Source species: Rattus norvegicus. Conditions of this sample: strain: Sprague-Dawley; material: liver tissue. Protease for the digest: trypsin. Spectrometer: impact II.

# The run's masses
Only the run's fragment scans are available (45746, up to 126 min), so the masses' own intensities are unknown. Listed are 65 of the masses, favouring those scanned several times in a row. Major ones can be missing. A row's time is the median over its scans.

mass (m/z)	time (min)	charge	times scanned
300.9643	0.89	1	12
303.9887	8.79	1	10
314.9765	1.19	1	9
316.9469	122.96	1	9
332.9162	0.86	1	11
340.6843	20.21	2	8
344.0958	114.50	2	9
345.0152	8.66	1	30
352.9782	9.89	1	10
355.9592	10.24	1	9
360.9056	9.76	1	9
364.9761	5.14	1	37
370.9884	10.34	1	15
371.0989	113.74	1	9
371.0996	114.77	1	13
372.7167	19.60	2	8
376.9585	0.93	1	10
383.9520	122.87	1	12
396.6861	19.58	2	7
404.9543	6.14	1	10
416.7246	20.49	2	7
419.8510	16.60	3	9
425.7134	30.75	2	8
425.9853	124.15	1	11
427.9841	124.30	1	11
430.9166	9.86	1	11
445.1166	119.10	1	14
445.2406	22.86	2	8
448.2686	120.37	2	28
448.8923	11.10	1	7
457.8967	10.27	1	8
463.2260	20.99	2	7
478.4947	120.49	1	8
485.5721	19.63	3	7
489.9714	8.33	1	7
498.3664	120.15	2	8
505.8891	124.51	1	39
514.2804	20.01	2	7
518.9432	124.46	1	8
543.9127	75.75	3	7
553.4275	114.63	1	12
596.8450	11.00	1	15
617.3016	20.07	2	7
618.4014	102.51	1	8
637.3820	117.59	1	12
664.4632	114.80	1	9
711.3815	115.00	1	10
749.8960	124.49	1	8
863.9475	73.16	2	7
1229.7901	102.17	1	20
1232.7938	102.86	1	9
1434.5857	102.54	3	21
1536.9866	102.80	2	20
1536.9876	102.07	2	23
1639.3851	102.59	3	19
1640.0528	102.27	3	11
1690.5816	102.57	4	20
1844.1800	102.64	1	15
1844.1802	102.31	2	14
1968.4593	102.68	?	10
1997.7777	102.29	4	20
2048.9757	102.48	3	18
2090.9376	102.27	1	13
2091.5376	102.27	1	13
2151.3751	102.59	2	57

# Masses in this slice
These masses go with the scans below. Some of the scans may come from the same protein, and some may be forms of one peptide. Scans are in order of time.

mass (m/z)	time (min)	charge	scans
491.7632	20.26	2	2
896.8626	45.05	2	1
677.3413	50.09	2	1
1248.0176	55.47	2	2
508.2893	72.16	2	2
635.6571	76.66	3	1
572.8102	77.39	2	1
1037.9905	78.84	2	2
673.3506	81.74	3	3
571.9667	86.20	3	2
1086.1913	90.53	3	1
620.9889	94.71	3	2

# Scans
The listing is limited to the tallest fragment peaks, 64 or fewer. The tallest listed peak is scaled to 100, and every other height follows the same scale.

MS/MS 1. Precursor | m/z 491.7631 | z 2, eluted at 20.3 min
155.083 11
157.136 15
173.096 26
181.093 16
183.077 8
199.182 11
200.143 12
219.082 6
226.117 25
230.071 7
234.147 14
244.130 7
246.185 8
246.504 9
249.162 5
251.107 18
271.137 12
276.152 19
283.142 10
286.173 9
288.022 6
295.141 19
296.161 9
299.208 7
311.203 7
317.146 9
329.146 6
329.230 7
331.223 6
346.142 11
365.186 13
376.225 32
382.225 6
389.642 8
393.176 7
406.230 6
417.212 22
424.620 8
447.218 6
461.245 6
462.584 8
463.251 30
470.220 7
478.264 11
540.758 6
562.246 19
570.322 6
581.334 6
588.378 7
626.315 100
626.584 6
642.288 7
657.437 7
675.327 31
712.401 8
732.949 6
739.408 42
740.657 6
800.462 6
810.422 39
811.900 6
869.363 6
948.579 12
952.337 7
Peptide: ATALYSAASK
How sure: firm, 99%
From: ATP synthase peripheral stalk subunit OSCP, mitochondrial (Atp5po, Q06647)
Interpreted peaks: 234.147 is y(2); 376.225 is y(4); 463.251 is y(5); 626.315 is y(6); 739.408 is y(7); 810.422 is y(8); 244.130 is b(3); 155.083 is b(2)-H2O; 226.117 is b(3)-H2O; 317.146 is internal-SAAS; 393.176 is internal-YSAA

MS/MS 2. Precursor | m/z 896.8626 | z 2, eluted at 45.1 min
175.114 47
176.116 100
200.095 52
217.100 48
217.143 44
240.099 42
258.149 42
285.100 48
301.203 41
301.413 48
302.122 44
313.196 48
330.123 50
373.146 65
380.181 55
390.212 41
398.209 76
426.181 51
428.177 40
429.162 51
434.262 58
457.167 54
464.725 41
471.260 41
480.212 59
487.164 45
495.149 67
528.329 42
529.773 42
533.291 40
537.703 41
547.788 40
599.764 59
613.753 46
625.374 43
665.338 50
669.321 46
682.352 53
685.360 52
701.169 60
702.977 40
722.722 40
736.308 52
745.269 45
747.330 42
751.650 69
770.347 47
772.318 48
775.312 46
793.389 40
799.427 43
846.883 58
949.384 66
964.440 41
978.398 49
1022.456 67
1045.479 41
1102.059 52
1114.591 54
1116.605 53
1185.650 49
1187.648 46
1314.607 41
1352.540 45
Peptide: WDAPDDELDNDSSSAR
How sure: good, 90%
From: Spectrin beta chain (LOC314251, A6HCB4)
Interpreted peaks: 736.308 is y(7); 426.181 is y(8)^2; 964.440 is y(9); 373.146 is b(3)

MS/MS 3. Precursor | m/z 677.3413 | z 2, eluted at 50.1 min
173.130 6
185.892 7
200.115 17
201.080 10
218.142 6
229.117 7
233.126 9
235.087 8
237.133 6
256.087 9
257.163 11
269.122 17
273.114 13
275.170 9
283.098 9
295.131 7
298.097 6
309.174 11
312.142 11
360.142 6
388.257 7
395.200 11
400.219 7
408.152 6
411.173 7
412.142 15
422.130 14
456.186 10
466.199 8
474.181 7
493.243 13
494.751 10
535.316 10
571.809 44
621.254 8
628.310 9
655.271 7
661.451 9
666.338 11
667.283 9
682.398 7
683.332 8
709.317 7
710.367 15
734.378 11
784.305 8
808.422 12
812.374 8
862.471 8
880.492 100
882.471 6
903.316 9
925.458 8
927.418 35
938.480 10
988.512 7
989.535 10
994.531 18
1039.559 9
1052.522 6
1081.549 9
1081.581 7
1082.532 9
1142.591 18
Peptide: SGQSNPTFFLQK
How sure: firm, 99%
From: Acyl-CoA dehydrogenase family member 11 (Acad11, B3DMA2)
Interpreted peaks: 275.170 is y(2); 388.257 is y(3); 535.316 is y(4); 682.398 is y(5); 880.492 is y(7); 994.531 is y(8); 1081.581 is y(9); 273.114 is b(3); 257.163 is y(2)-H2O; 862.471 is y(7)-H2O; 456.186 is b(5)-H2O; 655.271 is b(7)-NH3; 493.243 is internal-PTFF

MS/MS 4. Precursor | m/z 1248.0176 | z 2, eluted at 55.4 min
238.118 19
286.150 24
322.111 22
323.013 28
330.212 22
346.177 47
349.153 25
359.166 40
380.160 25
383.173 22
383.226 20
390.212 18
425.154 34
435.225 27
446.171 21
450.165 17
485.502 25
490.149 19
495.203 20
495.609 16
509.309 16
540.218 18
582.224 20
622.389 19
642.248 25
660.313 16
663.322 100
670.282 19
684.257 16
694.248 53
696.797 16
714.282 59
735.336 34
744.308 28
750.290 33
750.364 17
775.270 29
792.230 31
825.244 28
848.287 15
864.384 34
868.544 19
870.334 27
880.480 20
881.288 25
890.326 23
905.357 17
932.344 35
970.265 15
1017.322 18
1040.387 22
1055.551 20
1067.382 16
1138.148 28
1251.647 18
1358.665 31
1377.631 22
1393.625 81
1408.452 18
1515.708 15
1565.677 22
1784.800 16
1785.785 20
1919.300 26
Peptide: GFGDGYNGYGGGPGGGNFGGSPGYGGGR
How sure: tentative, 60%
From: Heterogeneous nuclear ribonucleoproteins A2/B1 (Hnrnpa2b1, A7VJC2), if the peptide is right
Interpreted peaks: 346.177 is y(4); 663.322 is y(7); 750.364 is y(8); 864.384 is y(10); 1393.625 is y(16); 1784.800 is y(21); 694.248 is b(7)-NH3; 750.290 is b(8)-H2O; 349.153 is internal-FGGS; 450.165 is internal-DGYN

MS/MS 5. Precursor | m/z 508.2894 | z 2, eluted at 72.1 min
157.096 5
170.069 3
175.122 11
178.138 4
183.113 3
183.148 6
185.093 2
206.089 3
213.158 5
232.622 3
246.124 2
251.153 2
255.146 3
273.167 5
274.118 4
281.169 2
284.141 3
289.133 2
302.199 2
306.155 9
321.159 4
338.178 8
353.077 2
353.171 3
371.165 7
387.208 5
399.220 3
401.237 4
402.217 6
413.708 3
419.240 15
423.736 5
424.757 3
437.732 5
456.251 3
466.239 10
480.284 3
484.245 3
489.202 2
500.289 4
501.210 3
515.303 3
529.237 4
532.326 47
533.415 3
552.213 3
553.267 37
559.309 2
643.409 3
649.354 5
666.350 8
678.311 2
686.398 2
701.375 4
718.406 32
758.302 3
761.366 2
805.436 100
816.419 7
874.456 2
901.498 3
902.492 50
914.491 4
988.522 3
Peptide: LPSWILMR
How sure: firm, 99%
From: ATP synthase F(0) complex subunit f, mitochondrial (Atp5mf, D3ZAF6)
Interpreted peaks: 175.122 is y(1); 306.155 is y(2); 419.240 is y(3); 532.326 is y(4); 718.406 is y(5); 805.436 is y(6); 902.492 is y(7); 289.133 is y(2)-NH3; 402.217 is y(3)-NH3; 515.303 is y(4)-NH3; 701.375 is y(5)-NH3; 466.239 is b(4)-H2O; 183.148 is a(2); 157.096 is internal-PS-CO; 185.093 is internal-PS; 246.124 is internal-SW-CO; 274.118 is internal-SW

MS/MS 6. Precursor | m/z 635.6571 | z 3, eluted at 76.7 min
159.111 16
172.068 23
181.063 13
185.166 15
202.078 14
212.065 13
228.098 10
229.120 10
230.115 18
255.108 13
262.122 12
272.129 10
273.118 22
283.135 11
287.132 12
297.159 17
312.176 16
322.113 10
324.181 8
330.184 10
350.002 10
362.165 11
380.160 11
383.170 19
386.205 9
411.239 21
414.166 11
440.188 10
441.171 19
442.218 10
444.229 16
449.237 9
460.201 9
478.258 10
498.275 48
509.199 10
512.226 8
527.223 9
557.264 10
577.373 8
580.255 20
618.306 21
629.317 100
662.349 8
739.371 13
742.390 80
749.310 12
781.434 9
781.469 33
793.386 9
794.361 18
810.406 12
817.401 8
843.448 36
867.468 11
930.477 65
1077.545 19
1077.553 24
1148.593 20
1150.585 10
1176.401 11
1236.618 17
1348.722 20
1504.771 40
Peptide: GNTQGVISAFSTIMSVHR
How sure: firm, 99%
From: ATP synthase peripheral stalk subunit OSCP, mitochondrial (Atp5po, Q06647)
Interpreted peaks: 312.176 is y(2); 411.239 is y(3); 498.275 is y(4); 629.317 is y(5); 742.390 is y(6); 843.448 is y(7); 930.477 is y(8); 1077.553 is y(9); 1148.593 is y(10); 618.306 is y(11)^2; 1348.722 is y(12); 1504.771 is y(14); 867.468 is y(16)^2; 172.068 is b(2); 273.118 is b(3); 557.264 is b(6); 255.108 is b(3)-H2O; 383.170 is b(4)-H2O; 440.188 is b(5)-H2O; 441.171 is b(5)-NH3; 739.371 is b(8)-H2O; 810.406 is b(9)-H2O; 287.132 is internal-TQG; 449.237 is internal-FSTI

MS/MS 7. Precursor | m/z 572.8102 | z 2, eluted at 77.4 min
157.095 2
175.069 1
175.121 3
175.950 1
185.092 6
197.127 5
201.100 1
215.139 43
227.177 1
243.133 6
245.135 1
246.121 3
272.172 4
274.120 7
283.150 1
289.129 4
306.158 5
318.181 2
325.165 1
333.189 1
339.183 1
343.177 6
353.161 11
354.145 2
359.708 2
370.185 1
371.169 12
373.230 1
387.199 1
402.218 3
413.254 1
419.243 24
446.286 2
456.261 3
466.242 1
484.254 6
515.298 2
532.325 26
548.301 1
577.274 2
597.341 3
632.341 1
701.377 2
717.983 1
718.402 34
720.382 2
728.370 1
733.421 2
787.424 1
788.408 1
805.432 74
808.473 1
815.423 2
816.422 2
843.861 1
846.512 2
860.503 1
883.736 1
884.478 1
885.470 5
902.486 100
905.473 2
Relative to scan 5, this peptide measures about 129.04 Da heavier. Shared peaks include scan 5's y(1), y(2), y(3), y(4), y(5), y(6) and y(7).
Peptide: ELPSWILMR
How sure: firm, 99%
From: ATP synthase F(0) complex subunit f, mitochondrial (Atp5mf, D3ZAF6)
Interpreted peaks: 175.121 is y(1); 306.158 is y(2); 419.243 is y(3); 532.325 is y(4); 718.402 is y(5); 359.708 is y(5)^2; 805.432 is y(6); 902.486 is y(7); 243.133 is b(2); 289.129 is y(2)-NH3; 402.218 is y(3)-NH3; 515.298 is y(4)-NH3; 701.377 is y(5)-NH3; 787.424 is y(6)-H2O; 788.408 is y(6)-NH3; 884.478 is y(7)-H2O; 885.470 is y(7)-NH3; 215.139 is a(2); 157.095 is internal-PS-CO; 185.092 is internal-PS; 246.121 is internal-SW-CO; 274.120 is internal-SW; 353.161 is internal-PSW-H2O; 371.169 is internal-PSW; 387.199 is internal-SWI; 413.254 is internal-WIL; 484.254 is internal-LPSW; 597.341 is internal-PSWIL

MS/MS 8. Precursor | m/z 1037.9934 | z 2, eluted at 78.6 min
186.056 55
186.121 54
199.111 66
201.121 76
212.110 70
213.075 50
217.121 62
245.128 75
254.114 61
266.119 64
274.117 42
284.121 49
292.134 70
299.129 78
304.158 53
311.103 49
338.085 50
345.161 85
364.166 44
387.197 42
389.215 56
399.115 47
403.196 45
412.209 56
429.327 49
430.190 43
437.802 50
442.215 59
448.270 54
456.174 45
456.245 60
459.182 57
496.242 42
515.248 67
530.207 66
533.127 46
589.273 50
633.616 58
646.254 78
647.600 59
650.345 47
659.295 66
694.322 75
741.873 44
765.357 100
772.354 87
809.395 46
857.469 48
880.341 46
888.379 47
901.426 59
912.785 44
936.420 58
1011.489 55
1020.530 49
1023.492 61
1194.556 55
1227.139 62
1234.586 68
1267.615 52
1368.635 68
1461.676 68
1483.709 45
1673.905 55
Peptide: AGYLSTNTQQFVAAFEDGR
How sure: good, 90%
From: Plexin-B2 (Plxnb2, A6K7K6)
Interpreted peaks: 694.322 is y(6); 765.357 is y(7); 1011.489 is y(9); 1267.615 is y(11); 1368.635 is y(12); 292.134 is b(3); 459.182 is y(4)-NH3; 274.117 is b(3)-H2O; 387.197 is b(4)-H2O; 1194.556 is b(11)-NH3

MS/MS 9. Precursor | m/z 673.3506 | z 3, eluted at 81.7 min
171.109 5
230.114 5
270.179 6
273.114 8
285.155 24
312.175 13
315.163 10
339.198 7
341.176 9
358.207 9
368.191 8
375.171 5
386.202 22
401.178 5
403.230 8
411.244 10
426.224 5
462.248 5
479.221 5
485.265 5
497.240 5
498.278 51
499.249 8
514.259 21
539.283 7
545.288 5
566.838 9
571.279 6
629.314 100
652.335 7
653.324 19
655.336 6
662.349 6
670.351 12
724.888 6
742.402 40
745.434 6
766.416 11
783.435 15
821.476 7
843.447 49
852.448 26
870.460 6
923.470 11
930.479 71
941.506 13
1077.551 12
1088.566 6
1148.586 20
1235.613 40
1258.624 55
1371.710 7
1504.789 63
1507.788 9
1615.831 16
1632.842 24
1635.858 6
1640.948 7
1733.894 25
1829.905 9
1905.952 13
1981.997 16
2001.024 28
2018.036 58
Compared with scan 6, this peptide measures about 113.08 Da heavier. Shared peaks include scan 6's y(4), y(5), y(6), y(7), y(8), y(9), y(10) and y(14). Shifted by that mass: that scan's b(2) to 285.155 (b(3) here), b(3) to 386.202 (b(4) here), b(6) to 670.351 (b(7) here).
Peptide: LGNTQGVISAFSTIMSVHR
How sure: firm, 99%
From: ATP synthase peripheral stalk subunit OSCP, mitochondrial (Atp5po, Q06647)
Interpreted peaks: 312.175 is y(2); 411.244 is y(3); 498.278 is y(4); 629.314 is y(5); 315.163 is y(5)^2; 742.402 is y(6); 843.447 is y(7); 930.479 is y(8); 1077.551 is y(9); 539.283 is y(9)^2; 1148.586 is y(10); 1235.613 is y(11); 1504.789 is y(14); 1632.842 is y(15); 1733.894 is y(16); 171.109 is b(2); 285.155 is b(3); 386.202 is b(4); 514.259 is b(5); 571.279 is b(6); 670.351 is b(7); 783.435 is b(8); 870.460 is b(9); 941.506 is b(10); 1088.566 is b(11); 1615.831 is y(15)-NH3; 1829.905 is y(17)-H2O; 368.191 is b(4)-H2O; 497.240 is b(5)-NH3; 652.335 is b(7)-H2O; 653.324 is b(7)-NH3; 766.416 is b(8)-NH3; 852.448 is b(9)-H2O; 1258.624 is b(13)-H2O; 1371.710 is b(14)-H2O; 358.207 is a(4); 2018.036 is precursor; 230.114 is internal-TQ; 270.179 is internal-GVI; 401.178 is internal-GNTQ

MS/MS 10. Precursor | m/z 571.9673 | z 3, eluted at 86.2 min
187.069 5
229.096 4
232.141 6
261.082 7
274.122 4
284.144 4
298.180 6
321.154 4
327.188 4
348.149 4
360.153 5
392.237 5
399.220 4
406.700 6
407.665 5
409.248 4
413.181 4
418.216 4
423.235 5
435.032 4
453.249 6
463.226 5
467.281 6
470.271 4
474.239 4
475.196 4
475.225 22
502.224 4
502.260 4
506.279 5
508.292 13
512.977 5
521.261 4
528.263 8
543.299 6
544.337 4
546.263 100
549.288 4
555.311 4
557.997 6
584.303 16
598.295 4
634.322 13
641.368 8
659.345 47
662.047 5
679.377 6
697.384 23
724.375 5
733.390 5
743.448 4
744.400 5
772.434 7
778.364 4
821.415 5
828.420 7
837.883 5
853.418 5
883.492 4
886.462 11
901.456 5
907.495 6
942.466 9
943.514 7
Peptide: SPLTANLMNLLAENGR
How sure: firm, 99%
From: ATP synthase peripheral stalk subunit OSCP, mitochondrial (Atp5po, Q06647)
Interpreted peaks: 232.141 is y(2); 475.225 is y(4); 546.263 is y(5); 659.345 is y(6); 772.434 is y(7); 886.462 is y(8); 298.180 is b(3); 399.220 is b(4); 584.303 is b(6); 697.384 is b(7); 828.420 is b(8); 942.466 is b(9); 679.377 is b(7)-H2O

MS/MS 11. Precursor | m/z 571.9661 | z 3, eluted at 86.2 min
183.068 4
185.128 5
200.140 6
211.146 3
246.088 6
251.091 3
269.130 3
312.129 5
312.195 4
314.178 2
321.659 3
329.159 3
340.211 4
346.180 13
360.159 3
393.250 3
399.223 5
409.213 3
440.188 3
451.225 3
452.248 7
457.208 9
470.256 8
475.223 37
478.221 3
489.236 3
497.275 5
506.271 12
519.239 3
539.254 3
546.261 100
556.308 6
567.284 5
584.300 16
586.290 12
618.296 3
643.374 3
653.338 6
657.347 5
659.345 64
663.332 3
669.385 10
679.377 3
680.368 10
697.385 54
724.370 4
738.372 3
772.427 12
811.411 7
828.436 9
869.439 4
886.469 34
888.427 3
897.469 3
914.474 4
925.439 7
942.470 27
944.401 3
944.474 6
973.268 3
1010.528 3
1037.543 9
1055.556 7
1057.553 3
The same precursor as scan 10 and at about the same time. Shared peaks include that scan's b(7), b(8), b(9), y(4), y(5), y(6), y(7) and y(8).
Peptide: SPLTANLMNLLAENGR
How sure: firm, 99%
From: ATP synthase peripheral stalk subunit OSCP, mitochondrial (Atp5po, Q06647)
Interpreted peaks: 346.180 is y(3); 475.223 is y(4); 546.261 is y(5); 659.345 is y(6); 772.427 is y(7); 886.469 is y(8); 399.223 is b(4); 470.256 is b(5); 584.300 is b(6); 697.385 is b(7); 828.436 is b(8); 942.470 is b(9); 1055.556 is b(10); 329.159 is y(3)-NH3; 457.208 is y(4)-H2O; 321.659 is y(6)-NH3^2; 869.439 is y(8)-NH3; 452.248 is b(5)-H2O; 567.284 is b(6)-NH3; 679.377 is b(7)-H2O; 680.368 is b(7)-NH3; 811.411 is b(8)-NH3; 925.439 is b(9)-NH3; 1037.543 is b(10)-H2O; 556.308 is a(6); 914.474 is a(9); 185.128 is internal-LA; 246.088 is internal-MN

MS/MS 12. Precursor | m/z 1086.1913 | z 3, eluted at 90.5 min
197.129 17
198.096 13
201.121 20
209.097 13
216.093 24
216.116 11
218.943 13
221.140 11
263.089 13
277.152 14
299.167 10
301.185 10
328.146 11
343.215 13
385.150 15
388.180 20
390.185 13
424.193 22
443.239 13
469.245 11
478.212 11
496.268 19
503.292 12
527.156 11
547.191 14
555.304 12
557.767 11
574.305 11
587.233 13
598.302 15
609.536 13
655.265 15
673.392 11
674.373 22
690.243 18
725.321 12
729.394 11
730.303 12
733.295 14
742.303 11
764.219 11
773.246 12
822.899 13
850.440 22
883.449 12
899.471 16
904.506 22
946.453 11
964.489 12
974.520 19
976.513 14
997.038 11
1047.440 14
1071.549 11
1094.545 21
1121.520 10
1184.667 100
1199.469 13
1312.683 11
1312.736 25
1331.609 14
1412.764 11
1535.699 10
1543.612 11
Peptide: YLMGNNSSEDSFLTANTVQPLAETGLQLSR
How sure: tentative, 60%
From: Acyl-CoA dehydrogenase family member 11 (Acad11, B3DMA2), if the peptide is right
Interpreted peaks: 503.292 is y(4); 673.392 is y(6); 974.520 is y(9); 1184.667 is y(11); 1312.736 is y(12); 277.152 is b(2); 443.239 is y(8)-H2O^2; 390.185 is b(3)-H2O; 388.180 is internal-TANT

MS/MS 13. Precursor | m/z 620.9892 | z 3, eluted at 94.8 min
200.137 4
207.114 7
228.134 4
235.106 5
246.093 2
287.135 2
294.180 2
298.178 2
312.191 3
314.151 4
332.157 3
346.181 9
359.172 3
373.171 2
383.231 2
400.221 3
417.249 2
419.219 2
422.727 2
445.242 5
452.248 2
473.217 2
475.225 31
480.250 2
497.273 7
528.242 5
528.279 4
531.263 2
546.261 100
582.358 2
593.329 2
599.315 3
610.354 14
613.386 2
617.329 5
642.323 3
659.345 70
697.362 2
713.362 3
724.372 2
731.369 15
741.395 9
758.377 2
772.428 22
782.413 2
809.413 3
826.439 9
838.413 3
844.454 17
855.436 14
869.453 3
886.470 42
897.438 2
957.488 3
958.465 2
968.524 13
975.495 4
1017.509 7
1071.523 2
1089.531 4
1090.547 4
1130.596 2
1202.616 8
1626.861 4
Against scan 10, this peptide measures about 147.07 Da heavier. The peaks in common include scan 10's y(4), y(5), y(6), y(7) and y(8). Moved by the same mass: that scan's b(3) to 445.242 (b(4) here), b(6) to 731.369 (b(7) here), b(7) to 844.454 (b(8) here), b(8) to 975.495 (b(9) here), b(9) to 1089.531 (b(10) here).
Peptide: FSPLTANLMNLLAENGR
How sure: firm, 99%
From: ATP synthase peripheral stalk subunit OSCP, mitochondrial (Atp5po, Q06647)
Interpreted peaks: 346.181 is y(3); 475.225 is y(4); 546.261 is y(5); 659.345 is y(6); 772.428 is y(7); 886.470 is y(8); 1017.509 is y(9); 1130.596 is y(10); 1626.861 is y(15); 235.106 is b(2); 332.157 is b(3); 445.242 is b(4); 617.329 is b(6); 731.369 is b(7); 844.454 is b(8); 975.495 is b(9); 1089.531 is b(10); 1202.616 is b(11); 642.323 is y(6)-NH3; 869.453 is y(8)-NH3; 314.151 is b(3)-H2O; 528.279 is b(5)-H2O; 599.315 is b(6)-H2O; 713.362 is b(7)-H2O; 826.439 is b(8)-H2O; 957.488 is b(9)-H2O; 958.465 is b(9)-NH3; 1071.523 is b(10)-H2O; 207.114 is a(2); 417.249 is a(4); 200.137 is internal-NL-CO; 228.134 is internal-NL; 287.135 is internal-TAN; 294.180 is internal-PLT-H2O; 312.191 is internal-PLT; 359.172 is internal-NLM; 400.221 is internal-LTAN; 473.217 is internal-NLMN; 497.273 is internal-PLTAN; 610.354 is internal-PLTANL

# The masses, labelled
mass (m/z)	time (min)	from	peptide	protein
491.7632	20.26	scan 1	ATALYSAASK	Atp5po
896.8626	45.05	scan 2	WDAPDDELDNDSSSAR	Spectrin beta chain (A6HCB4)
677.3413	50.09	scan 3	SGQSNPTFFLQK	Acad11
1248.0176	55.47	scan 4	GFGDGYNGYGGGPGGGNFGGSPGYGGGR (uncertain)	Hnrnpa2b1, if the peptide is right
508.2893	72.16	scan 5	LPSWILMR	Atp5mf
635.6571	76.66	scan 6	GNTQGVISAFSTIMSVHR	Atp5po
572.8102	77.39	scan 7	ELPSWILMR	Atp5mf
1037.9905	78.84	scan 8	AGYLSTNTQQFVAAFEDGR	Plxnb2
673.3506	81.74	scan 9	LGNTQGVISAFSTIMSVHR	Atp5po
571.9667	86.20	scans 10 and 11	SPLTANLMNLLAENGR	Atp5po
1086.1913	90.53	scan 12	YLMGNNSSEDSFLTANTVQPLAETGLQLSR (uncertain)	Acad11, if the peptide is right
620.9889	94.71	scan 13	FSPLTANLMNLLAENGR	Atp5po

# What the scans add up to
- Scans 1, 6, 9, 10, 11 and 13: 5 peptides of ATP synthase peripheral stalk subunit OSCP, mitochondrial (Atp5po, Q06647). These scans cover residues 42-51 and 101-136 of its 213 residues.
- Scans 5 and 7: 2 peptides of ATP synthase F(0) complex subunit f, mitochondrial (Atp5mf, D3ZAF6). These scans cover residues 19-27 of its 88 residues.